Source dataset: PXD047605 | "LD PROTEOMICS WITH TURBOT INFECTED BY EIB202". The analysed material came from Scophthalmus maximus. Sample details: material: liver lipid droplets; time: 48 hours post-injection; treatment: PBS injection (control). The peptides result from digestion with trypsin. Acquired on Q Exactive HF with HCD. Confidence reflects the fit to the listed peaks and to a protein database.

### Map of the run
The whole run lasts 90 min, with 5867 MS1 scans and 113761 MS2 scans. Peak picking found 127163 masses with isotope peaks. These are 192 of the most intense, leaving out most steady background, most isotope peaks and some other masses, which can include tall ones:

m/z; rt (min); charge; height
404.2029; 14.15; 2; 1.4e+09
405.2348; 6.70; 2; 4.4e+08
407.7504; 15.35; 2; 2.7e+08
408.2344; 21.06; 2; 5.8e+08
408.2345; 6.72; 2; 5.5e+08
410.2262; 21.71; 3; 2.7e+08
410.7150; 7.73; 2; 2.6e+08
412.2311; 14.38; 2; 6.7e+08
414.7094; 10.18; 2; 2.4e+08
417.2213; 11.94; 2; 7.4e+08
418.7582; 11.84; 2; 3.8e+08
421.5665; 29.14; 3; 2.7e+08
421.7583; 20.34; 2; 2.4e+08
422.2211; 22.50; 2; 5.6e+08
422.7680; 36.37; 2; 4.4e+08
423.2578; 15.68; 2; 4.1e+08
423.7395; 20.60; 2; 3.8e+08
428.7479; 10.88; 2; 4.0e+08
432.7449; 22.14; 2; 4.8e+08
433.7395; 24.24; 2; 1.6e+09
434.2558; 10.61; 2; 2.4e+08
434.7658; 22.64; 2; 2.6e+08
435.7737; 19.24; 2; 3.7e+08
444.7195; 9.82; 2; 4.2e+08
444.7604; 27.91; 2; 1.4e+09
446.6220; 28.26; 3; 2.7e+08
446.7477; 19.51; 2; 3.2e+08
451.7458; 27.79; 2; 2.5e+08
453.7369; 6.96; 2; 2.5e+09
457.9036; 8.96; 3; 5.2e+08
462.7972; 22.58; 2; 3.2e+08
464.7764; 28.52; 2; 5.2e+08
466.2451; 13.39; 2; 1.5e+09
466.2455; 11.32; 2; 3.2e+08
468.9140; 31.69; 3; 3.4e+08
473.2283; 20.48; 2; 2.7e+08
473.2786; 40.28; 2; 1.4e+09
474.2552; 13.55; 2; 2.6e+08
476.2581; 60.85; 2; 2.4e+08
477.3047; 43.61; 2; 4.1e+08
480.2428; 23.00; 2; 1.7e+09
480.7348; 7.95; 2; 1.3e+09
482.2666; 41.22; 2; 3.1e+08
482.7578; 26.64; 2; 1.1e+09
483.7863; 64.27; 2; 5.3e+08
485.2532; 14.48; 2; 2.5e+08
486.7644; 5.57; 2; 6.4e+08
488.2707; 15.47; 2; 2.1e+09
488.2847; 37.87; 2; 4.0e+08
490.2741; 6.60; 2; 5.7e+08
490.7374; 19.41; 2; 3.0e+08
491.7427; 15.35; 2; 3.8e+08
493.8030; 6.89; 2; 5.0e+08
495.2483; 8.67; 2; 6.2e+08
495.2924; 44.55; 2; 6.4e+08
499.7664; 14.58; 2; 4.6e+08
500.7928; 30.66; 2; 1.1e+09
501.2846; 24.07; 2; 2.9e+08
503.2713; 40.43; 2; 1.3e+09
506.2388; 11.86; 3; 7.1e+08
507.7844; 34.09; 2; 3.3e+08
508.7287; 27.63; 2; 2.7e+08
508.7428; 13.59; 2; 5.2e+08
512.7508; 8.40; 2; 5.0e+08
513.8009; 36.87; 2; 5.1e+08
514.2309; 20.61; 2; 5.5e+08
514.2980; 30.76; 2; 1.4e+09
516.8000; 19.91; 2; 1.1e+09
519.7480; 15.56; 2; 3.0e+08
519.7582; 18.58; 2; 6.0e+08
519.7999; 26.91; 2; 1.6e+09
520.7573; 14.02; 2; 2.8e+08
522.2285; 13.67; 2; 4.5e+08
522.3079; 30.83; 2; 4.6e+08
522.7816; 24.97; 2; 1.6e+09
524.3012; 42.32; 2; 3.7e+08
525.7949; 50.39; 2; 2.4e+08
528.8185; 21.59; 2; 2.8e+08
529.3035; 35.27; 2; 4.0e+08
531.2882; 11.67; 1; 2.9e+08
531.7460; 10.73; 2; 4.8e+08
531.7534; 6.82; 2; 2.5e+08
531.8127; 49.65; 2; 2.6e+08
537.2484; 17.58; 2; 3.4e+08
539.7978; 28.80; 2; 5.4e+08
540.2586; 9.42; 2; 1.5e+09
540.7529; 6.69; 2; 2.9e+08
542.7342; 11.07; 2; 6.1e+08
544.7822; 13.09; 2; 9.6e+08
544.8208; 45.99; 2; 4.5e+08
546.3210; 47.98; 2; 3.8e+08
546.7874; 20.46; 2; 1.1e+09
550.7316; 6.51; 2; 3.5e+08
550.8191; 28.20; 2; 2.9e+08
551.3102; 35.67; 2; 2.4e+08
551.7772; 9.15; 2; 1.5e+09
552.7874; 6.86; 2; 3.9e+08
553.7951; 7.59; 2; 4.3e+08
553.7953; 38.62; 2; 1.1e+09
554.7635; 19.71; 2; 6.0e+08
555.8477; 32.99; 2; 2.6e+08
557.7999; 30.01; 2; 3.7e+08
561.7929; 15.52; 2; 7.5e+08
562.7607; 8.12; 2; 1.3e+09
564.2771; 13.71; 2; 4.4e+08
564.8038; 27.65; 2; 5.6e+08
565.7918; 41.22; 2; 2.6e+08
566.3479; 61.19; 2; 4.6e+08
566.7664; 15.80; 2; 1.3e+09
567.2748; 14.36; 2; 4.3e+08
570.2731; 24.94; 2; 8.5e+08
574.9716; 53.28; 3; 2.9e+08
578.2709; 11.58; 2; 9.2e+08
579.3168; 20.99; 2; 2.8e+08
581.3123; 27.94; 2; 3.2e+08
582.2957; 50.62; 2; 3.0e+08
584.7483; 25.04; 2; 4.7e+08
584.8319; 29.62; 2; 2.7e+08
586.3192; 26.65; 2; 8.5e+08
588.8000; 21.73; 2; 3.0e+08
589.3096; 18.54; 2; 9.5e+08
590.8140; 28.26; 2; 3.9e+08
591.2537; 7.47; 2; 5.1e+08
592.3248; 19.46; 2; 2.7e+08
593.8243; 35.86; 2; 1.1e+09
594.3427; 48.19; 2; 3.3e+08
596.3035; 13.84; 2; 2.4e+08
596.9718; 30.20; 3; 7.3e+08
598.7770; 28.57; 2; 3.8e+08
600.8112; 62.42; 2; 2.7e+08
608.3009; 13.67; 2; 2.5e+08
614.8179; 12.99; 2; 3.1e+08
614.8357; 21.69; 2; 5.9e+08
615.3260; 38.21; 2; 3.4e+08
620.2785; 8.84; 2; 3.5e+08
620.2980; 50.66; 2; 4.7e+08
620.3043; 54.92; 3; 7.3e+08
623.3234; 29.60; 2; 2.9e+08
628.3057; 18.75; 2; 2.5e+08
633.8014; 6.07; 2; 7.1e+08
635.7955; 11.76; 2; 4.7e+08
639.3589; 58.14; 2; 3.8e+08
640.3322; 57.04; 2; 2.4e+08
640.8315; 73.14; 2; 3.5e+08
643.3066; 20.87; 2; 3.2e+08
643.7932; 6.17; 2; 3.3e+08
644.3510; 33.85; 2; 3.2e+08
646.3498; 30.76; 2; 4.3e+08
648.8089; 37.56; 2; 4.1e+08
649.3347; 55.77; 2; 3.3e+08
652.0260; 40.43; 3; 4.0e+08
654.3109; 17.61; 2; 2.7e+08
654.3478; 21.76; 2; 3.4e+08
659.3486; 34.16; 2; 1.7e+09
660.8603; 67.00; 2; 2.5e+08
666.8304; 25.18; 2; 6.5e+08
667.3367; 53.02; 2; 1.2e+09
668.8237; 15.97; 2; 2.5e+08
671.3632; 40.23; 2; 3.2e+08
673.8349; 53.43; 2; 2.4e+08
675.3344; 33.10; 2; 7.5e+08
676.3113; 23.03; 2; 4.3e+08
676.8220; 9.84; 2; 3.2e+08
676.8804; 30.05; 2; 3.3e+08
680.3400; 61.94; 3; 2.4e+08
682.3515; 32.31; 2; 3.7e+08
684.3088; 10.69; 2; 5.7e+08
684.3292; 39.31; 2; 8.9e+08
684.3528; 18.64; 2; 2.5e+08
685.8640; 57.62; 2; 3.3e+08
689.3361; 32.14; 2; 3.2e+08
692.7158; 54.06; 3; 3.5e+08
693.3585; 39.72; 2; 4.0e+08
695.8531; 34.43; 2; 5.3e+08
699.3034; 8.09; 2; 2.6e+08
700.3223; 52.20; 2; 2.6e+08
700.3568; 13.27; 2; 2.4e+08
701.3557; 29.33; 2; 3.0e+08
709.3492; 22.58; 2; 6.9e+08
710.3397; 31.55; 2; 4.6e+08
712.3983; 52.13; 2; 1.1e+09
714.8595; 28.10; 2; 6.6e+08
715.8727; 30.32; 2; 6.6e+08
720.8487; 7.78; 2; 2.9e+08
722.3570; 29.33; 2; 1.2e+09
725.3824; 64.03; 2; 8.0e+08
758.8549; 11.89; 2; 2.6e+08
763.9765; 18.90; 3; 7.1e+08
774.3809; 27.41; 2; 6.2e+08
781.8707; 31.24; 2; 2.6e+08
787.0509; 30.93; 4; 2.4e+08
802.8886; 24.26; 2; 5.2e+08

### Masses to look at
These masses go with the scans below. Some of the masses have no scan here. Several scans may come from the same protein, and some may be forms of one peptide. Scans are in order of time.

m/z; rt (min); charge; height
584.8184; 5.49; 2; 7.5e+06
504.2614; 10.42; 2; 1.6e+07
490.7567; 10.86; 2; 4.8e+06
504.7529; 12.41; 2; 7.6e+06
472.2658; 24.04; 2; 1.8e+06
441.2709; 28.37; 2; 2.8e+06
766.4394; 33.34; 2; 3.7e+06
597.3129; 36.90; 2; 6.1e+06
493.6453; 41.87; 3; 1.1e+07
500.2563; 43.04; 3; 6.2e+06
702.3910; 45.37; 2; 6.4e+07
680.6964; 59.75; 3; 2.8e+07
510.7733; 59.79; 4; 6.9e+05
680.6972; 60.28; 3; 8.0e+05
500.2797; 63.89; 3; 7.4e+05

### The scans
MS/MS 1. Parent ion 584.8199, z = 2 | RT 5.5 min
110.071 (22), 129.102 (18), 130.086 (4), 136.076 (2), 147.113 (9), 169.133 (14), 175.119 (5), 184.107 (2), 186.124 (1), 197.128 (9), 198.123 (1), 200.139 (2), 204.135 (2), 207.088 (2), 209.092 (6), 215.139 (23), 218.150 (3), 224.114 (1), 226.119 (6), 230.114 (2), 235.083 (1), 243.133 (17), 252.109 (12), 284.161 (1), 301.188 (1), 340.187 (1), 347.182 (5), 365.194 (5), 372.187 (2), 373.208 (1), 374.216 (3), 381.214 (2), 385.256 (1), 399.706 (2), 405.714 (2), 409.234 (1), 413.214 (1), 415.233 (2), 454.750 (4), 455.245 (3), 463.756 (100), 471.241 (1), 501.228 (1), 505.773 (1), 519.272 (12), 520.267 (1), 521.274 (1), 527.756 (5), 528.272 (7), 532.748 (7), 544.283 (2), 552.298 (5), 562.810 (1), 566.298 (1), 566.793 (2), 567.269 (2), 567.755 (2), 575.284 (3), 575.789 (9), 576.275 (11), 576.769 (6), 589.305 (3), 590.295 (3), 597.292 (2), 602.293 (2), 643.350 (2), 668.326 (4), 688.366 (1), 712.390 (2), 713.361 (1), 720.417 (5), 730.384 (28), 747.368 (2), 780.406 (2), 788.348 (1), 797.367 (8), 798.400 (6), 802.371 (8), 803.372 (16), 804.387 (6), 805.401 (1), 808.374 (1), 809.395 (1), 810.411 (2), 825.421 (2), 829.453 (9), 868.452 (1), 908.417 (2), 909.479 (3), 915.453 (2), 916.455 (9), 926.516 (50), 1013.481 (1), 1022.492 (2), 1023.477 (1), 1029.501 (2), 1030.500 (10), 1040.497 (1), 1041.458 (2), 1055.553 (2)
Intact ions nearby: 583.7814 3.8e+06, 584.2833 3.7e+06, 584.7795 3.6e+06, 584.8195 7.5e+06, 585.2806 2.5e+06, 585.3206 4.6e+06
Labelled peaks:
147.113: y1
373.208: y3
643.350: y5
730.384: y6
829.453: y7
415.233: y7²⁺
926.516: y8
463.756: y8²⁺
1055.553: y9
528.272: y9²⁺
243.133: b2
340.187: b3
129.102: y1-H2O
130.086: y1-NH3
713.361: y6-NH3
909.479: y8-NH3
454.750: y8-H2O²⁺
455.245: y8-NH3²⁺
519.272: y9-H2O²⁺
215.139: a2
169.133: PV-CO internal
197.128: PV internal
284.161: PVS internal
Assignment: IEPVSNRPEK (prob. 99%)
From: Microsomal triglyceride transfer protein (A0A089GR61)

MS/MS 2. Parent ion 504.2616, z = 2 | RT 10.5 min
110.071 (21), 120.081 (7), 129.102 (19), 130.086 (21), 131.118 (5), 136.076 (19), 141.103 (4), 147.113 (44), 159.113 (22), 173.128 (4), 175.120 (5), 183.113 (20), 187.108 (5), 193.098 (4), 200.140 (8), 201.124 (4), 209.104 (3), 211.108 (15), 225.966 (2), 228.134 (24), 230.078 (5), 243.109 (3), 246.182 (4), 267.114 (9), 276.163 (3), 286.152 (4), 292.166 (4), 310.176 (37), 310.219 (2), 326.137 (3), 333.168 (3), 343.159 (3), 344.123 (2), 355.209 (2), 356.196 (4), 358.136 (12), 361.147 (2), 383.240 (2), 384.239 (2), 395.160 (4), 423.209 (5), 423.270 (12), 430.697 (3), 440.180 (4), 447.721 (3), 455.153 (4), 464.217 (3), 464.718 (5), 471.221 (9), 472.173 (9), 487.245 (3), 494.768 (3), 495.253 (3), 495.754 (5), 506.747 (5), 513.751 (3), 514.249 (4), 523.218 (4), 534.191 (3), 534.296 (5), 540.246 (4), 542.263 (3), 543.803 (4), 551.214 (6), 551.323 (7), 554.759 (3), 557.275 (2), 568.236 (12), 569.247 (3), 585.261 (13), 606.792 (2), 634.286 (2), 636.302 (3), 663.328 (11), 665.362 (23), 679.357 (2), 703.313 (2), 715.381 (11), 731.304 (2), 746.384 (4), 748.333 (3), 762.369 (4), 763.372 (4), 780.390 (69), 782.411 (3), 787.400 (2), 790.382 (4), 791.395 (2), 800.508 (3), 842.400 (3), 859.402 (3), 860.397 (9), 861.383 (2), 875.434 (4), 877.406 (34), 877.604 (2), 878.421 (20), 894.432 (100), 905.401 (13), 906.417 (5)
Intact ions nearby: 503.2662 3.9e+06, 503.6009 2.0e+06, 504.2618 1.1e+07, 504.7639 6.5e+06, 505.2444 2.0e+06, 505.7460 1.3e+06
Labelled peaks:
147.113: y1
310.176: y2
551.323: y4
276.163: y4²⁺
665.362: y5
780.390: y6
894.432: y7
447.721: y7²⁺
228.134: b2
343.159: b3
585.261: b5
129.102: y1-H2O
130.086: y1-NH3
292.166: y2-H2O
534.296: y4-NH3
877.406: y7-NH3
211.108: b2-NH3
326.137: b3-NH3
440.180: b4-NH3
568.236: b5-NH3
200.140: a2
495.253: precursor-H2O²⁺
495.754: precursor-NH3²⁺
230.078: ND internal
243.109: NQ internal
344.123: NDN internal
356.196: NQL internal
358.136: DNQ internal
471.221: DNQL internal
136.076: imm. Y
Assignment: LNDNQLYK (prob. 99%)
From: Microsomal triglyceride transfer protein (A0A089GR61)

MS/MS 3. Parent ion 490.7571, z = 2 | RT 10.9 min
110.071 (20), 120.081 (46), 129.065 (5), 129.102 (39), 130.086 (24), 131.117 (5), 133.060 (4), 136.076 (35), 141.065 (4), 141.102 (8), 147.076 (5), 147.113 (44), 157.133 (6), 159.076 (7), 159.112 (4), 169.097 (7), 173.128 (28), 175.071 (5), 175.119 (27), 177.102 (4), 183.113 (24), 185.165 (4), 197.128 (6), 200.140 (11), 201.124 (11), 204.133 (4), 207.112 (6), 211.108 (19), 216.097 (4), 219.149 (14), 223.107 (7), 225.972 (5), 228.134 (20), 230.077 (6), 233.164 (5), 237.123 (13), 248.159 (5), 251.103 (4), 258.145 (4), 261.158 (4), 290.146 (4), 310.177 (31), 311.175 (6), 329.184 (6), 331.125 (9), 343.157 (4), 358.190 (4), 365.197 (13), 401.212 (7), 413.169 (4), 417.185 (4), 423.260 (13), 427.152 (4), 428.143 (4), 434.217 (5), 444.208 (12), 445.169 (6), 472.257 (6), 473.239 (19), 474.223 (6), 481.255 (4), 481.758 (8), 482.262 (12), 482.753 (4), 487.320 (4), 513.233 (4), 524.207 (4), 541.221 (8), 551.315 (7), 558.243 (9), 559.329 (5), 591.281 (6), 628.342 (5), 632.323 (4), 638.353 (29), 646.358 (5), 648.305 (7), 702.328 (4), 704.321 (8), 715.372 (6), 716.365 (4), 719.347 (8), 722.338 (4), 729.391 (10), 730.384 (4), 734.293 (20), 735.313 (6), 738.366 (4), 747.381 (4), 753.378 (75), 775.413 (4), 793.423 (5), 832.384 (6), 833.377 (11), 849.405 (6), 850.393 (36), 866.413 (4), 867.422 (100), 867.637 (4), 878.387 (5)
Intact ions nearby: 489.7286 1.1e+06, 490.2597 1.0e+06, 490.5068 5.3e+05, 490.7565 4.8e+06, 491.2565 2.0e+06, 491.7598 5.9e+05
Labelled peaks:
147.113: y1
310.177: y2
423.260: y3
551.315: y4
638.353: y5
753.378: y6
867.422: y7
434.217: y7²⁺
228.134: b2
343.157: b3
129.102: y1-H2O
130.086: y1-NH3
849.405: y7-H2O
850.393: y7-NH3
211.108: b2-NH3
413.169: b4-NH3
541.221: b5-NH3
200.140: a2
216.097: SQ internal
230.077: ND internal
329.184: SQL internal
331.125: DSQ internal
444.208: DSQL internal
445.169: NDSQ internal
136.076: imm. Y
Assignment: LNDSQLYK (prob. 99%)
From: a variant or close relative of Microsomal triglyceride transfer protein (A0A089GR61)

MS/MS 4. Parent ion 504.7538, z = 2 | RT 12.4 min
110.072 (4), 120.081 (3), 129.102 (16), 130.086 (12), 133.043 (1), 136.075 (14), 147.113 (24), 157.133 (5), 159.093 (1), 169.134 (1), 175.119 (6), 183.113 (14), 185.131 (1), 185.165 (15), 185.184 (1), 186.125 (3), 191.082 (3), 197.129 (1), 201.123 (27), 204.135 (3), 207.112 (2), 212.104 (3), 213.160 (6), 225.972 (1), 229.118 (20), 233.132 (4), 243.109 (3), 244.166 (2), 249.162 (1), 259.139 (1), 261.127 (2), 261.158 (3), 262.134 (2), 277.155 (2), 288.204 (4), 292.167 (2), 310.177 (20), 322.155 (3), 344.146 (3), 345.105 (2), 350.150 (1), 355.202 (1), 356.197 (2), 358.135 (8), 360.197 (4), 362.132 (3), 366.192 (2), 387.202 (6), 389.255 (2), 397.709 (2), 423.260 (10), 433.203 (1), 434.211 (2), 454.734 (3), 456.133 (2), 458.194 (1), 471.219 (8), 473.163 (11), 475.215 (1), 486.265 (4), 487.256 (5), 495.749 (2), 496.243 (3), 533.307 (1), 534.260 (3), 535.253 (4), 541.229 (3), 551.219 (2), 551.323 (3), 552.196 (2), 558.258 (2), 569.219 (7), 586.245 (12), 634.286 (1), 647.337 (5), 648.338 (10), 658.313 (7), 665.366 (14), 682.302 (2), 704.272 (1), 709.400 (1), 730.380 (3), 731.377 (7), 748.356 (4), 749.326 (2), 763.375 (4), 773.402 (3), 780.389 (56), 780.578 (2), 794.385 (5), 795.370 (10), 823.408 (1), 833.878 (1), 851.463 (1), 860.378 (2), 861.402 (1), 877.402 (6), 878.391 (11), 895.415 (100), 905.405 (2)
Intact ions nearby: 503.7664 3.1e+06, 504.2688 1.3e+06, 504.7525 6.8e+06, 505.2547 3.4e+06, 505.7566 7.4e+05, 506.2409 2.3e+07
Compared with scan 2, the neutral mass is about 0.98 Da heavier. Shared peaks include scan 2's y1, y2, y4, y5 and y6. Moved by the same mass: scan 2's b2 to 229.118, b3 to 344.146, b5 to 586.245, y7 to 895.415.
Labelled peaks:
147.113: y1
310.177: y2
423.260: y3
551.323: y4
665.366: y5
780.389: y6
895.415: y7
229.118: b2
344.146: b3
458.194: b4
586.245: b5
129.102: y1-H2O
130.086: y1-NH3
292.167: y2-H2O
533.307: y4-H2O
648.338: y5-NH3
763.375: y6-NH3
877.402: y7-H2O
878.391: y7-NH3
569.219: b5-NH3
682.302: b6-NH3
201.123: a2
495.749: precursor-H2O²⁺
496.243: precursor-NH3²⁺
243.109: NQ internal
249.162: LY-CO internal
277.155: LY internal
345.105: N[+0.9840]DN internal
358.135: DNQ internal
471.219: DNQL internal
473.163: N[+0.9840]DNQ internal
136.075: imm. Y
Assignment: LN[+0.9840]DNQLYK (prob. 99%)
From: Microsomal triglyceride transfer protein (A0A089GR61)

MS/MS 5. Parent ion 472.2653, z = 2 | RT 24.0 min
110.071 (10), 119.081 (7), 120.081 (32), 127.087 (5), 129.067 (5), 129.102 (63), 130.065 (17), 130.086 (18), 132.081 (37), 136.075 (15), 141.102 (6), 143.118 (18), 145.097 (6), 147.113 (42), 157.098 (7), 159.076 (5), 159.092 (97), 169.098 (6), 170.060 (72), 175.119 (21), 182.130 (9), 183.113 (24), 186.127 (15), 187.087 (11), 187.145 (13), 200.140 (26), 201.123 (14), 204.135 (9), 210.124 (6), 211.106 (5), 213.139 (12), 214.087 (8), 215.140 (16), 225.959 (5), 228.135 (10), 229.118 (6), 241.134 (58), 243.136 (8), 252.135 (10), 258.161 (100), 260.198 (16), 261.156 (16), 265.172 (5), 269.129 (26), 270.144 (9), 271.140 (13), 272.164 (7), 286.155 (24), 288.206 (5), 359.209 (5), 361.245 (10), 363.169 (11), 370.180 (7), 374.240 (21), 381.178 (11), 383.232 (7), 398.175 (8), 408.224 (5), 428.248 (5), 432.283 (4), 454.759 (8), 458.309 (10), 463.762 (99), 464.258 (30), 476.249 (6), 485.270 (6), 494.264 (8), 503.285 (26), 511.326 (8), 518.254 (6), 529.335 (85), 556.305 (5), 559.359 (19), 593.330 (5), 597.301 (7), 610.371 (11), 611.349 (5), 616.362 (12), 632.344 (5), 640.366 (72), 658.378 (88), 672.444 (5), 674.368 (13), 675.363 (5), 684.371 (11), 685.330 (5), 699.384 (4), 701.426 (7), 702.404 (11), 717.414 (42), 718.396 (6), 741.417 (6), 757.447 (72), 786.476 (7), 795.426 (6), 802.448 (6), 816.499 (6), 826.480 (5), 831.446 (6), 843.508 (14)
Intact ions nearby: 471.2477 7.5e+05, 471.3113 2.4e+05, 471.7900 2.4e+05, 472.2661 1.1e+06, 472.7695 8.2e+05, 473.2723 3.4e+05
Labelled peaks:
147.113: y1
260.198: y2
361.245: y3
432.283: y4
529.335: y5
265.172: y5²⁺
658.378: y6
757.447: y7
286.155: b2
129.102: y1-H2O
130.086: y1-NH3
511.326: y5-H2O
640.366: y6-H2O
258.161: a2
252.135: PAT-H2O internal
270.144: PAT internal
383.232: PATI internal
159.092: imm. W
Assignment: WVEPATIK (prob. 99%)
From: Microsomal triglyceride transfer protein (A0A089GR61)

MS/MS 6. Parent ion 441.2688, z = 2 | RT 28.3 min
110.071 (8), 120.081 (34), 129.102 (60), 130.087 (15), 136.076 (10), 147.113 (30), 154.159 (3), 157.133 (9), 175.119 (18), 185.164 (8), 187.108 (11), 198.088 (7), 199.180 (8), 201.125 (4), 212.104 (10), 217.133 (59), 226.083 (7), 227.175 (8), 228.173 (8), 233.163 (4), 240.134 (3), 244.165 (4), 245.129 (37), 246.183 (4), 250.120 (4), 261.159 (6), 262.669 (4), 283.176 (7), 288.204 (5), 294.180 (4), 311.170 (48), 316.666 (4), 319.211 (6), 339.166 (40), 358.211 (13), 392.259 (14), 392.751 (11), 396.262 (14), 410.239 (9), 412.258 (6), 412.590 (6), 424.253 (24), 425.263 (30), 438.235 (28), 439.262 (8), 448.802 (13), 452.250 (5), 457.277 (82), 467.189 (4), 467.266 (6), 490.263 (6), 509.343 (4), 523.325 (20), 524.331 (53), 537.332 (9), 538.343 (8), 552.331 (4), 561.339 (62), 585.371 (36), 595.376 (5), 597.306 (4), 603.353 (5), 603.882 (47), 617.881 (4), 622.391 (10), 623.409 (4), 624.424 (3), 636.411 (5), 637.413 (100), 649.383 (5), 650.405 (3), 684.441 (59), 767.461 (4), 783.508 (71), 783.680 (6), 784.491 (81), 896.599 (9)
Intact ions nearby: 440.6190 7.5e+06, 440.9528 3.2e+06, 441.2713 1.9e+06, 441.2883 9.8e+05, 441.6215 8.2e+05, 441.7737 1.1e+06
Labelled peaks:
175.119: y1
288.204: y2
425.263: y3
524.331: y4
262.669: y4²⁺
637.413: y5
319.211: y5²⁺
784.491: y6
245.129: b2
358.211: b3
457.277: b4
767.461: y6-NH3
217.133: a2
110.071: imm. H
120.081: imm. F
Assignment: PFLVHLR (prob. 90%)
From: Microsomal triglyceride transfer protein (A0A089GR61)

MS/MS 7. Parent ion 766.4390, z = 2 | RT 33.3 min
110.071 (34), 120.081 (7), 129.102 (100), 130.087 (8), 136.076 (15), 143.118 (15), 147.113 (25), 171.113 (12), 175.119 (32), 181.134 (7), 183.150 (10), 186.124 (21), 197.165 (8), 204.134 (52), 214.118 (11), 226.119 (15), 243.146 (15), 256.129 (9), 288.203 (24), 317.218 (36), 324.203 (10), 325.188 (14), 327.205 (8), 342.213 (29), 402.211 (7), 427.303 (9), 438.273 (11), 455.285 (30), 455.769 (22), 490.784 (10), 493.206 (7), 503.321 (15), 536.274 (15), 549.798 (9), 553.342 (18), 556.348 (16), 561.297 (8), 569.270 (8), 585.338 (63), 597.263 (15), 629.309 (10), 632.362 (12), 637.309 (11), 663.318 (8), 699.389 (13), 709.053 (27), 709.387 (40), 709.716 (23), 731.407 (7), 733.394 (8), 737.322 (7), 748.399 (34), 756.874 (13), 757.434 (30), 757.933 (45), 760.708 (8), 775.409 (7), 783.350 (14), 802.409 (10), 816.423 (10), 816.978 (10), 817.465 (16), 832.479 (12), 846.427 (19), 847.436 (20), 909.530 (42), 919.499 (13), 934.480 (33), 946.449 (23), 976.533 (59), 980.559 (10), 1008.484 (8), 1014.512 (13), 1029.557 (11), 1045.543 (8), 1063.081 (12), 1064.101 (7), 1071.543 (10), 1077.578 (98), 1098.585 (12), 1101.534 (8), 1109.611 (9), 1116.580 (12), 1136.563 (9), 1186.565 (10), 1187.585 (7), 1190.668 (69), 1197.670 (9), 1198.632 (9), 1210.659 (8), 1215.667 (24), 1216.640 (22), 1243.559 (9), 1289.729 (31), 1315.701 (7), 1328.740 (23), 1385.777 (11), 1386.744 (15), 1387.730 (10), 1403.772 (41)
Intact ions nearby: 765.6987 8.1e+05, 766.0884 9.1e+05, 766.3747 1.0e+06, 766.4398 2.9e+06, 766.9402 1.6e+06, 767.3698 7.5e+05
Labelled peaks:
147.113: y1
204.134: y2
317.218: y3
503.321: y5
632.362: y6
832.479: y8
919.499: y9
976.533: y10
1077.578: y11
1190.668: y12
1289.729: y13
1403.772: y14
243.146: b2
342.213: b3
556.348: b5
1029.557: b10
1116.580: b11
1215.667: b12
1328.740: b13
1385.777: b14
129.102: y1-H2O
130.087: y1-NH3
186.124: y2-H2O
1386.744: y14-NH3
226.119: b2-NH3
324.203: b3-H2O
325.188: b3-NH3
438.273: b4-NH3
1098.585: b11-H2O
549.798: b11-H2O²⁺
1198.632: b12-NH3
757.434: precursor-H2O²⁺
757.933: precursor-NH3²⁺
214.118: NV internal
327.205: NVL internal
Assignment: KNVLTGSTVESVLGK (prob. 99%)
From: Microsomal triglyceride transfer protein (A0A089GR61)
Probable second peptide in the scan: VAPEEHPVLLTEAPLNPKANR (3+, m/z 765.75): b2 171.113, y1 175.119, y6 699.389, y8 909.530, y9 980.559, y10 1109.611, y11 1210.659

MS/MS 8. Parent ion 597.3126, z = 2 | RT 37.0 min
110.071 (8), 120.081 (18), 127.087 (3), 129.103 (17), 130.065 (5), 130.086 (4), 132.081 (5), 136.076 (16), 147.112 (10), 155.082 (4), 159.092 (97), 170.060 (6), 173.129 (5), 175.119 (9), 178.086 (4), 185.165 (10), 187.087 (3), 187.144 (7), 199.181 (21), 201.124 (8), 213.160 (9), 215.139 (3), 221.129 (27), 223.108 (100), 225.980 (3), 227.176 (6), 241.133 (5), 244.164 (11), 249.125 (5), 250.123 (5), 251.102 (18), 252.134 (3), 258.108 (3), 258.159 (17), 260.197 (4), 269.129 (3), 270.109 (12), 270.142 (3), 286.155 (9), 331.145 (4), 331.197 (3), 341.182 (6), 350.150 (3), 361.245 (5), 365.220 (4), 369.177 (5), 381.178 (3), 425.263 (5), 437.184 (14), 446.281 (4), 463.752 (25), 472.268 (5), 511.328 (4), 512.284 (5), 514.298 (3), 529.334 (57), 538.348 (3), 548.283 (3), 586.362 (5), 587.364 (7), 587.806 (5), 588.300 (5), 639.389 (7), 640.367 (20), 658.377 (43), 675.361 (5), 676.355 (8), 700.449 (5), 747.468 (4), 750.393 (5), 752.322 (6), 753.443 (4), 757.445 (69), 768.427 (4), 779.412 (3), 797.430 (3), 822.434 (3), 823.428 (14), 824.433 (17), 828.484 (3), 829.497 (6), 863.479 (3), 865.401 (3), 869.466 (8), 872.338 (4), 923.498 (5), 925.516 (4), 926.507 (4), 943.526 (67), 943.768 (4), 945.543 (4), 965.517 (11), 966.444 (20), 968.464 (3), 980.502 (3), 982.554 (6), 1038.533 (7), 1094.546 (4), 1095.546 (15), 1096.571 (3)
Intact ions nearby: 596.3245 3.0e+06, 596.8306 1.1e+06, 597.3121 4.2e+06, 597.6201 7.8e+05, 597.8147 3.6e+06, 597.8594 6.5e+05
Against scan 5, this peptide measures about 250.09 Da heavier. Recurring here: that scan's y1, y2, y3, y5, y6 and y7.
Labelled peaks:
147.112: y1
260.197: y2
361.245: y3
529.334: y5
658.377: y6
757.445: y7
943.526: y8
472.268: y8²⁺
251.102: b2
437.184: b3
129.103: y1-H2O
130.086: y1-NH3
511.328: y5-H2O
640.367: y6-H2O
925.516: y8-H2O
926.507: y8-NH3
463.752: y8-NH3²⁺
223.108: a2
187.144: TI-CO internal
215.139: TI internal
252.134: PAT-H2O internal
258.159: WV-CO internal
270.142: PAT internal
286.155: WV internal
350.150: YW internal
136.076: imm. Y
159.092: imm. W
Assignment: SYWVEPATIK (prob. 99%)
From: Microsomal triglyceride transfer protein (A0A089GR61)

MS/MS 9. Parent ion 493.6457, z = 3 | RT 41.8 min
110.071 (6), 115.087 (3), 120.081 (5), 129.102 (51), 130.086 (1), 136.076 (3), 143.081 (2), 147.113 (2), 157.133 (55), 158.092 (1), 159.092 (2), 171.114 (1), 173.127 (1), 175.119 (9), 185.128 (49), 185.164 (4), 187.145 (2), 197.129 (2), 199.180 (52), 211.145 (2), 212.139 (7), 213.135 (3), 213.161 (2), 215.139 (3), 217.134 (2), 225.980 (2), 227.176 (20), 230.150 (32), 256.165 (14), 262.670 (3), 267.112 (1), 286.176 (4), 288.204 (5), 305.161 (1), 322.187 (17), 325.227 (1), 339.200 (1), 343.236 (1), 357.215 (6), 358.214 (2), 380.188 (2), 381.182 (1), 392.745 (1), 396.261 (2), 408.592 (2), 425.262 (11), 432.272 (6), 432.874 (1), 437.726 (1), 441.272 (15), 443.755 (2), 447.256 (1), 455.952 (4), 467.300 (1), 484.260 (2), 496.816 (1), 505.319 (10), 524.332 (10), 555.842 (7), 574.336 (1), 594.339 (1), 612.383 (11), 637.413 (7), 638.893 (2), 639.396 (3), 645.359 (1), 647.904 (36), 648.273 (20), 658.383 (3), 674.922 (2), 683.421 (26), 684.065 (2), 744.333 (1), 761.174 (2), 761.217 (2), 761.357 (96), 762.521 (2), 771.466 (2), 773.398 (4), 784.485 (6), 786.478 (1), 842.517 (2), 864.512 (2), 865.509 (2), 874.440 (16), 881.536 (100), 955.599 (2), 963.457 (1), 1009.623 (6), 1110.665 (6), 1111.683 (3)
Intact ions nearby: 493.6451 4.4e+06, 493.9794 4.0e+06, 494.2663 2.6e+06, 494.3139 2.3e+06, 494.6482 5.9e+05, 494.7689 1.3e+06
Relative to scan 6, the neutral mass is about 597.39 Da heavier. Shared peaks include scan 6's y1, y2, y3, y4, y4²⁺, y5 and y6. Shifted by that mass: scan 6's b2 to 842.517 (b8 here), b3 to 955.599 (b9 here).
Labelled peaks:
175.119: y1
288.204: y2
425.262: y3
213.135: y3²⁺
524.332: y4
262.670: y4²⁺
637.413: y5
784.485: y6
392.745: y6²⁺
881.536: y7
441.272: y7²⁺
1009.623: y8
505.319: y8²⁺
555.842: y9²⁺
612.383: y10²⁺
408.592: y10³⁺
647.904: y11²⁺
432.272: y11³⁺
683.421: y12²⁺
455.952: y12³⁺
185.128: b2
256.165: b3
842.517: b8
955.599: b9
158.092: y1-NH3
864.512: y7-NH3
638.893: y11-H2O²⁺
639.396: y11-NH3²⁺
157.133: a2
115.087: AA-CO internal
143.081: AA internal
185.164: LV-CO internal
187.145: LT-CO internal
197.129: LT-H2O internal
212.139: TK-H2O internal
213.161: LV internal
215.139: LT internal
230.150: TK internal
286.176: ALT internal
343.236: LTK internal
357.215: AALT internal
358.214: PFL internal
594.339: PFLVH internal
110.071: imm. H
120.081: imm. F
Assignment: LAALTKPFLVHLR (prob. 99%)
From: Microsomal triglyceride transfer protein (A0A089GR61)

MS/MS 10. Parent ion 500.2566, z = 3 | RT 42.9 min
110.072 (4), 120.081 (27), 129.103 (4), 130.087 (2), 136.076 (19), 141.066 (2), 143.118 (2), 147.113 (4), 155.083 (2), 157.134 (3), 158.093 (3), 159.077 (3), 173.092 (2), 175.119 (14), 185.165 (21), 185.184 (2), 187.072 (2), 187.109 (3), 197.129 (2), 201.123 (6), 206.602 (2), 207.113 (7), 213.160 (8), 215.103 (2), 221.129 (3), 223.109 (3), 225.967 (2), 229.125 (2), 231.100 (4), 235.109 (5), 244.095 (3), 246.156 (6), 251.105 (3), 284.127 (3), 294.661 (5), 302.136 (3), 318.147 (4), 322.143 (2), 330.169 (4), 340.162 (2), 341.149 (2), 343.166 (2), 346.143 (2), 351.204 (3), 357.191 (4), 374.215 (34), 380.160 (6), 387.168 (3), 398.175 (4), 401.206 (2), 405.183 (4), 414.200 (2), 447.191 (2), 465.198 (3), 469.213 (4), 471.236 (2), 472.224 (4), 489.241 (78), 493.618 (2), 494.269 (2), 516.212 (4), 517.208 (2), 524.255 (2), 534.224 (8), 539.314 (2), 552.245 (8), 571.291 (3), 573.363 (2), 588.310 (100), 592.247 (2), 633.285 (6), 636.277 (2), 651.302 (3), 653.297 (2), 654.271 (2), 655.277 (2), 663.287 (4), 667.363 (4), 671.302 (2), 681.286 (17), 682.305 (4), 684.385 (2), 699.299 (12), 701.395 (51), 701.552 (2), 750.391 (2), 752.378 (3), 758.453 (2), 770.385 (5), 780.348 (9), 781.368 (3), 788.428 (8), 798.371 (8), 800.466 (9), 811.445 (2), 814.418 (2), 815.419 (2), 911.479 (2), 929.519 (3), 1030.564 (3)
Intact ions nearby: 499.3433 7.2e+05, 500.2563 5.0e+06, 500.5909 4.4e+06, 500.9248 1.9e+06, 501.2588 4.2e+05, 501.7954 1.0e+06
Labelled peaks:
175.119: y1
246.156: y2
374.215: y3
489.241: y4
588.310: y5
294.661: y5²⁺
701.395: y6
351.204: y6²⁺
800.466: y7
929.519: y8
1030.564: y9
235.109: b2
398.175: b3
469.213: b4
699.299: b6
798.371: b7
158.093: y1-NH3
357.191: y3-NH3
471.236: y4-H2O
472.224: y4-NH3
571.291: y5-NH3
911.479: y8-H2O
380.160: b3-H2O
552.245: b5-H2O
681.286: b6-H2O
780.348: b7-H2O
207.113: a2
671.302: a6
155.083: AT-H2O internal
173.092: AT internal
185.165: VL-CO internal
187.109: VD-CO internal
213.160: VL internal
215.103: VD internal
223.109: SY-CO internal
231.100: TE internal
244.095: DQ internal
251.105: SY internal
284.127: ATE-H2O internal
302.136: ATE internal
322.143: SYA internal
330.169: TEV internal
343.166: VDQ internal
401.206: ATEV internal
414.200: VDQA internal
465.198: YATE internal
120.081: imm. F
136.076: imm. Y
Assignment: FSYATEVLVDQAR (prob. 99%)
From: Microsomal triglyceride transfer protein (A0A089GR61)

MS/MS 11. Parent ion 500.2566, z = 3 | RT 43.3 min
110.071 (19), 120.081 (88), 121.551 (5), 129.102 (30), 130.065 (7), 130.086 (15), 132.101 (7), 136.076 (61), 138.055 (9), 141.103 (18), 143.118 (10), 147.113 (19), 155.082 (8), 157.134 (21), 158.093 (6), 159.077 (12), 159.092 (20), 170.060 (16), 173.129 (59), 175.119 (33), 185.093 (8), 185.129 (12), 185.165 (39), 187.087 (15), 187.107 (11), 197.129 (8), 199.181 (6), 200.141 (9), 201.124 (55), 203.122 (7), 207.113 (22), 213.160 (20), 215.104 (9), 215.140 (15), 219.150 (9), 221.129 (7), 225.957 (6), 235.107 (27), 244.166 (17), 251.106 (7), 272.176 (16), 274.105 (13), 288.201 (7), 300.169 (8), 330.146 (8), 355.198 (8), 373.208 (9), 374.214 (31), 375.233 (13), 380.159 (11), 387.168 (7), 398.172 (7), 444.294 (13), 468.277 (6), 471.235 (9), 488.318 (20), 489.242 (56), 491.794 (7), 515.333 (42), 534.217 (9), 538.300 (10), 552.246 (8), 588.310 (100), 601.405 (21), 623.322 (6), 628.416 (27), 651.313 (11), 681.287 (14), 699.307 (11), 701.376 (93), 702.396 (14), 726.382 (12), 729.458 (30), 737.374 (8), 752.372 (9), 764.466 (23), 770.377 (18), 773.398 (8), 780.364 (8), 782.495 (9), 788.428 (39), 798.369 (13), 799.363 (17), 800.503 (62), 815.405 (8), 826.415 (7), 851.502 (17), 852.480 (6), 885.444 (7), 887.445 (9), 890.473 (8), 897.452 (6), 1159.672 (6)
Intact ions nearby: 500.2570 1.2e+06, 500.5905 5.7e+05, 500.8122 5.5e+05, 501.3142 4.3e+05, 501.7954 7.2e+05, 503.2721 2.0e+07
The same precursor as scan 10 and at about the same time. Recurring here: that scan's b2, b3, b6, b7, y1, y3, y4 and y5.
Labelled peaks:
175.119: y1
374.214: y3
489.242: y4
588.310: y5
235.107: b2
398.172: b3
699.307: b6
798.369: b7
158.093: y1-NH3
471.235: y4-H2O
380.159: b3-H2O
552.246: b5-H2O
681.287: b6-H2O
780.364: b7-H2O
207.113: a2
770.377: a7
120.081: imm. F
136.076: imm. Y
Assignment: FSYATEVLVDQAR (prob. 99%)
From: Microsomal triglyceride transfer protein (A0A089GR61)

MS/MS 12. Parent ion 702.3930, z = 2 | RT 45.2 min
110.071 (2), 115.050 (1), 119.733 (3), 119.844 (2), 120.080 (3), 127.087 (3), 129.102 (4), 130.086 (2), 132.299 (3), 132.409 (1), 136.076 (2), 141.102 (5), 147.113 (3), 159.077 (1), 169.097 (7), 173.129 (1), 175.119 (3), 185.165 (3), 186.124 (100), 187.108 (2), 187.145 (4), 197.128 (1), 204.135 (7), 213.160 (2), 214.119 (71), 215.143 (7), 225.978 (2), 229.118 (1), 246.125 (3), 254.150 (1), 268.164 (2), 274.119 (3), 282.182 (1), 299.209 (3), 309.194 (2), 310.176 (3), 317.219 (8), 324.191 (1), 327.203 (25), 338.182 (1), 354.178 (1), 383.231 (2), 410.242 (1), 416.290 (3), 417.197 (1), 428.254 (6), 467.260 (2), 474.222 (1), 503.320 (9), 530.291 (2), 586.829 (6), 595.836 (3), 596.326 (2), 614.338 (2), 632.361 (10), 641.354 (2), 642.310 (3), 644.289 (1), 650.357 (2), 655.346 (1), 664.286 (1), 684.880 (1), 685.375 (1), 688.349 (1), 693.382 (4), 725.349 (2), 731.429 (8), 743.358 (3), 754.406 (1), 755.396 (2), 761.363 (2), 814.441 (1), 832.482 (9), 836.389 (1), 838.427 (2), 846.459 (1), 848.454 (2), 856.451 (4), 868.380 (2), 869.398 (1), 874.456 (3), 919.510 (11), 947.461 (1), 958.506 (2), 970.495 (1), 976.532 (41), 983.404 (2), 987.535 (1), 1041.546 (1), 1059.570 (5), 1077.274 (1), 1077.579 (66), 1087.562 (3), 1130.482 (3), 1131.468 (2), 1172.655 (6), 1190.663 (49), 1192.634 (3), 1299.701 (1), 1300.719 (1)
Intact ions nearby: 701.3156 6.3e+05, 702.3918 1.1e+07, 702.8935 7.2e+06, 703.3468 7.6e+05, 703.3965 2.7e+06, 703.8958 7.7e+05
Relative to scan 7, the neutral mass is about 128.09 Da lighter. Shared peaks include scan 7's y3, y5, y6, y8, y9, y10, y11 and y12. Shifted by that mass: scan 7's b3 to 214.119 (b2 here), b5 to 428.254 (b4 here), b12 to 1087.562 (b11 here).
Labelled peaks:
147.113: y1
204.135: y2
317.219: y3
416.290: y4
503.320: y5
632.361: y6
731.429: y7
832.482: y8
919.510: y9
976.532: y10
1077.579: y11
1190.663: y12
595.836: y12²⁺
214.119: b2
327.203: b3
428.254: b4
1087.562: b11
129.102: y1-H2O
130.086: y1-NH3
187.108: y2-NH3
1059.570: y11-H2O
530.291: y11-H2O²⁺
1172.655: y12-H2O
586.829: y12-H2O²⁺
309.194: b3-H2O
310.176: b3-NH3
410.242: b4-H2O
467.260: b5-H2O
655.346: b7-H2O
754.406: b8-H2O
755.396: b8-NH3
970.495: b10-H2O
186.124: a2
299.209: a3
693.382: precursor-H2O²⁺
159.077: TG internal
185.165: VL-CO internal
213.160: VL internal
229.118: VE internal
417.197: STVE internal
Assignment: NVLTGSTVESVLGK (prob. 99%)
From: Microsomal triglyceride transfer protein (A0A089GR61)

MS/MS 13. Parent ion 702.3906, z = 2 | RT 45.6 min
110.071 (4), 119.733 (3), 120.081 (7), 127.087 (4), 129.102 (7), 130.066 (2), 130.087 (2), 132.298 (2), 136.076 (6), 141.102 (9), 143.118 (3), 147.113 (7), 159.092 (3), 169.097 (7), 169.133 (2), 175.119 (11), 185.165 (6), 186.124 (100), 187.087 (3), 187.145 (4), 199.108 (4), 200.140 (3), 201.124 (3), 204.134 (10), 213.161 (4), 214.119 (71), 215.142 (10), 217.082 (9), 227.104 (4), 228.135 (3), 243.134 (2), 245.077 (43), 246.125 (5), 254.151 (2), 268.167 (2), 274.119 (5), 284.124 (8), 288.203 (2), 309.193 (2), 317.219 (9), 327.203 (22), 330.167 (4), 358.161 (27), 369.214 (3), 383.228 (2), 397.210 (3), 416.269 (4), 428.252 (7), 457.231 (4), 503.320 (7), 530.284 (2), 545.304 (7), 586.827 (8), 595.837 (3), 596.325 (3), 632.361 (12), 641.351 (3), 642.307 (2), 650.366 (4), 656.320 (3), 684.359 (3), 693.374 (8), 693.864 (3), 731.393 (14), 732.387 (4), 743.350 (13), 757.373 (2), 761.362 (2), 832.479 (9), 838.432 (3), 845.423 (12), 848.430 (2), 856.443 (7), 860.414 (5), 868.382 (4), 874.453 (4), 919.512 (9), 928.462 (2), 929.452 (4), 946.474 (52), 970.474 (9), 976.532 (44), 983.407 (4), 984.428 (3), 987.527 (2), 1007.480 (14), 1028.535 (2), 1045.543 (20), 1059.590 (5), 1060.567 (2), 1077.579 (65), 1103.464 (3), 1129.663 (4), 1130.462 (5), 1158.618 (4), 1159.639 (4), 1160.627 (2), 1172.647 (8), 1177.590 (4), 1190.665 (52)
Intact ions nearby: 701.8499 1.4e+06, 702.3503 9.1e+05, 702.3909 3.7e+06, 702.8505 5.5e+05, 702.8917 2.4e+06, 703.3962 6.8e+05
The same precursor as scan 12 and at about the same time. Shared peaks include that scan's y5, y6, y8, y9, y10, y11, y12 and y12²⁺.
Labelled peaks:
147.113: y1
204.134: y2
317.219: y3
503.320: y5
632.361: y6
832.479: y8
919.512: y9
976.532: y10
1077.579: y11
1190.665: y12
595.837: y12²⁺
214.119: b2
327.203: b3
428.252: b4
129.102: y1-H2O
130.087: y1-NH3
530.284: y11-H2O²⁺
1172.647: y12-H2O
586.827: y12-H2O²⁺
309.193: b3-H2O
656.320: b7-NH3
186.124: a2
185.165: VL-CO internal
201.124: TV internal
213.161: VL internal
217.082: ES internal
330.167: TVE internal
Assignment: NVLTGSTVESVLGK (prob. 99%)
From: Microsomal triglyceride transfer protein (A0A089GR61)
Probable second peptide in the scan: DELVTNWEQIR (2+, m/z 701.85): y1 175.119, b2 245.077, y2 288.203, b3 358.161, b4 457.231, y4 545.304, y6 845.423, y7 946.474, y8 1045.543

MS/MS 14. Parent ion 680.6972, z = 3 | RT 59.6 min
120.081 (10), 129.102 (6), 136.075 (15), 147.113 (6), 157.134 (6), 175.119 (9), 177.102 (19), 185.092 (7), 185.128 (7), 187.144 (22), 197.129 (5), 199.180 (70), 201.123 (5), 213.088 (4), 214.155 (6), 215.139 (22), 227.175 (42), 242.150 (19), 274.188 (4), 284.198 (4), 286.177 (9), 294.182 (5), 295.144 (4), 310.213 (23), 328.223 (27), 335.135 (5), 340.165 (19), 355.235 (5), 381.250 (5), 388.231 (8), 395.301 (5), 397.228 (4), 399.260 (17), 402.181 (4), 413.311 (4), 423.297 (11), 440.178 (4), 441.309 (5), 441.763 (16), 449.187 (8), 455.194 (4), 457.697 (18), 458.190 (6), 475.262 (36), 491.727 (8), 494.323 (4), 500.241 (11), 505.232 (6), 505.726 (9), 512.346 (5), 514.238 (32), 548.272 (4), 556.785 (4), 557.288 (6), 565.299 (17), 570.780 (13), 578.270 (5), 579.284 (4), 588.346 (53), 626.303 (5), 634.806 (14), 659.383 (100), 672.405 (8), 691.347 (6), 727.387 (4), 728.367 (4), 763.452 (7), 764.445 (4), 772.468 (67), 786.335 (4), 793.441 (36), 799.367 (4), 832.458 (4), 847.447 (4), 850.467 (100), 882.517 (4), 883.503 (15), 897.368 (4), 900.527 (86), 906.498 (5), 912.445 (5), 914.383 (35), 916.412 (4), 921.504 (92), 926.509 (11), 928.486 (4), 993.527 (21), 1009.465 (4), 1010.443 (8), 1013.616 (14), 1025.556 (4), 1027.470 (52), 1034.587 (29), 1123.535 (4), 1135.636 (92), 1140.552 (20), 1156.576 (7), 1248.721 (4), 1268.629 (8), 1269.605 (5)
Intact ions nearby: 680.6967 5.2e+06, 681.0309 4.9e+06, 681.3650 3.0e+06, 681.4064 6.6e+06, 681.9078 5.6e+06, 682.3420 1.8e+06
Labelled peaks:
175.119: y1
274.188: y2
388.231: y3
475.262: y4
588.346: y5
659.383: y6
772.468: y7
900.527: y8
1013.616: y9
213.088: b2
786.335: b7
914.383: b8
457.697: b8²⁺
1027.470: b9
514.238: b9²⁺
1140.552: b10
570.780: b10²⁺
634.806: b11²⁺
691.347: b12²⁺
882.517: y8-H2O
883.503: y8-NH3
441.763: y8-H2O²⁺
897.368: b8-NH3
449.187: b8-NH3²⁺
1009.465: b9-H2O
1010.443: b9-NH3
505.232: b9-H2O²⁺
505.726: b9-NH3²⁺
1123.535: b10-NH3
626.303: b11-NH3²⁺
185.092: a2
157.134: LA-CO internal
185.128: LA internal
201.123: IS internal
214.155: QL-CO internal
242.150: QL internal
355.235: QLI internal
Assignment: DPSNKDEQLIQLAISNVR (prob. 99%)
From: Microsomal triglyceride transfer protein (A0A089GR61)
Probable second peptide in the scan: IITLAGPTTSIFK (2+, m/z 681.40): y1 147.113, b2 227.175, y2 294.182, b3 328.223, b4 441.309, b5 512.346, y7 793.441, y8 850.467, y9 921.504, y10 1034.587, y11 1135.636, y12 1248.721

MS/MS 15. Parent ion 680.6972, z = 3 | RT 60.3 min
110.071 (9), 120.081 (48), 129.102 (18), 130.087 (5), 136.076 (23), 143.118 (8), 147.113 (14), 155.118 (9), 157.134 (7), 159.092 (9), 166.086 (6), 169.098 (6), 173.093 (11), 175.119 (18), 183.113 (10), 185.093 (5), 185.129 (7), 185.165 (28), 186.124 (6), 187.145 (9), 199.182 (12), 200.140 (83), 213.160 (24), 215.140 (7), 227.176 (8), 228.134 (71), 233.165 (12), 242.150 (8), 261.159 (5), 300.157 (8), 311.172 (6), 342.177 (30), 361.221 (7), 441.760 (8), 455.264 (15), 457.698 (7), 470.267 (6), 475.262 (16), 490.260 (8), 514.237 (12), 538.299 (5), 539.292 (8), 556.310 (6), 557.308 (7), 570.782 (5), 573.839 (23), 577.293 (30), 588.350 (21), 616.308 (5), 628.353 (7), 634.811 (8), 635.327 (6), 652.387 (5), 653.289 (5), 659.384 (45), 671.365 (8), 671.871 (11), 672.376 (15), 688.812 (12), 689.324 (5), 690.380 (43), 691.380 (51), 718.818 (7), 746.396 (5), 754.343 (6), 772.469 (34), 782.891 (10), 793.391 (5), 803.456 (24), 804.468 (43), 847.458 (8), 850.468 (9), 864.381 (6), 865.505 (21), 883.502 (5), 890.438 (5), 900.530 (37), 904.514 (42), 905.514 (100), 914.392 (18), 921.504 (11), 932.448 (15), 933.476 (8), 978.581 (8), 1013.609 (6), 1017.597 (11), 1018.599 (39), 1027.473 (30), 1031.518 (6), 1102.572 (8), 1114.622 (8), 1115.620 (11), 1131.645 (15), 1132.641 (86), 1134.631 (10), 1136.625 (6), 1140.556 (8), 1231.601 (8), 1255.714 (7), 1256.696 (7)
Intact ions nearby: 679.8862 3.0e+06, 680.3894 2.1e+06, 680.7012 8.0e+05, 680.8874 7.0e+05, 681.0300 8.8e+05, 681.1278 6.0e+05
The same precursor as scan 14. Shared peaks include that scan's b11²⁺, y1, y4, y5, y6, y7, y8 and y9.
Labelled peaks:
175.119: y1
475.262: y4
588.350: y5
659.384: y6
772.469: y7
900.530: y8
1013.609: y9
914.392: b8
457.698: b8²⁺
1027.473: b9
514.237: b9²⁺
1140.556: b10
570.782: b10²⁺
634.811: b11²⁺
933.476: b17²⁺
883.502: y8-NH3
441.760: y8-H2O²⁺
185.093: a2
Assignment: DPSNKDEQLIQLAISNVR (prob. 90%)
From: Microsomal triglyceride transfer protein (A0A089GR61)
Probable second peptide in the scan: NLNLTILSEVSR (2+, m/z 679.89): b2 228.134, b3 342.177, y3 361.221, b4 455.264, y4 490.260, b5 556.310, y5 577.293, y6 690.380, y8 904.514, y9 1017.597, y10 1131.645

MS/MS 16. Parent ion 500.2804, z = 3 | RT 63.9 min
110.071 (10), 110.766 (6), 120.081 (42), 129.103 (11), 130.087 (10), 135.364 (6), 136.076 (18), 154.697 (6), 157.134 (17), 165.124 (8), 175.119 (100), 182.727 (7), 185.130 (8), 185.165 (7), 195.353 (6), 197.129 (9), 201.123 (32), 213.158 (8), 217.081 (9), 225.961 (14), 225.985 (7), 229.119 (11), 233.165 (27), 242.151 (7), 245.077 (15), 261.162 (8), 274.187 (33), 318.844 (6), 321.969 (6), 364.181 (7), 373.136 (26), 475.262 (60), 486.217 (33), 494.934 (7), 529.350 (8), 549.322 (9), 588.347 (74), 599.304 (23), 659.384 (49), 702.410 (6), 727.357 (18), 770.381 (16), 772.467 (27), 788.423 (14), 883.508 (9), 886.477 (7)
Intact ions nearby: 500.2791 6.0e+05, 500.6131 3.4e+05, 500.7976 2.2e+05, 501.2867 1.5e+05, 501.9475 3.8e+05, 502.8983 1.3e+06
Relative to scan 14, the neutral mass is about 541.25 Da lighter. Recurring here: scan 14's y1, y2, y4, y5, y6 and y7. Shifted by that mass: that scan's b8 to 373.136 (b3 here), b9 to 486.217 (b4 here), b10 to 599.304 (b5 here).
Labelled peaks:
175.119: y1
274.187: y2
475.262: y4
588.347: y5
659.384: y6
772.467: y7
245.077: b2
373.136: b3
486.217: b4
599.304: b5
727.357: b6
883.508: y8-NH3
217.081: a2
157.134: LA-CO internal
185.130: LA internal
201.123: IS internal
242.151: QL internal
Assignment: DEQLIQLAISNVR (prob. 99%)
From: Microsomal triglyceride transfer protein (A0A089GR61)

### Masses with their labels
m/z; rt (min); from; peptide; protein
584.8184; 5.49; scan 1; IEPVSNRPEK; Microsomal triglyceride transfer protein (A0A089GR61)
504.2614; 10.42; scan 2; LNDNQLYK; Microsomal triglyceride transfer protein (A0A089GR61)
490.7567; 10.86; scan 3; LNDSQLYK; a variant or close relative of Microsomal triglyceride transfer protein (A0A089GR61)
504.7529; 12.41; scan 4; LN[+0.9840]DNQLYK; Microsomal triglyceride transfer protein (A0A089GR61)
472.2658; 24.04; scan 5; WVEPATIK; Microsomal triglyceride transfer protein (A0A089GR61)
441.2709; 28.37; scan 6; PFLVHLR; Microsomal triglyceride transfer protein (A0A089GR61)
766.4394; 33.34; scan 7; KNVLTGSTVESVLGK; Microsomal triglyceride transfer protein (A0A089GR61)
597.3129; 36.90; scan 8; SYWVEPATIK; Microsomal triglyceride transfer protein (A0A089GR61)
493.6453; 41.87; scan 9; LAALTKPFLVHLR; Microsomal triglyceride transfer protein (A0A089GR61)
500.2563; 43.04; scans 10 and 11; FSYATEVLVDQAR; Microsomal triglyceride transfer protein (A0A089GR61)
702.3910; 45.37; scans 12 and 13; NVLTGSTVESVLGK; Microsomal triglyceride transfer protein (A0A089GR61)
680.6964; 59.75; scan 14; DPSNKDEQLIQLAISNVR; Microsomal triglyceride transfer protein (A0A089GR61)
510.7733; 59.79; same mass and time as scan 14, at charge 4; DPSNKDEQLIQLAISNVR; Microsomal triglyceride transfer protein (A0A089GR61)
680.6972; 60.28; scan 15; DPSNKDEQLIQLAISNVR; Microsomal triglyceride transfer protein (A0A089GR61)
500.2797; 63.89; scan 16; DEQLIQLAISNVR; Microsomal triglyceride transfer protein (A0A089GR61)

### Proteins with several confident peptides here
- Scans 1, 2, 3, 4, 5, 6, 7, 8, 9, 10, 11, 12, 13, 14, 15 and 16: 12 peptides of Microsomal triglyceride transfer protein (A0A089GR61) or of its close relatives.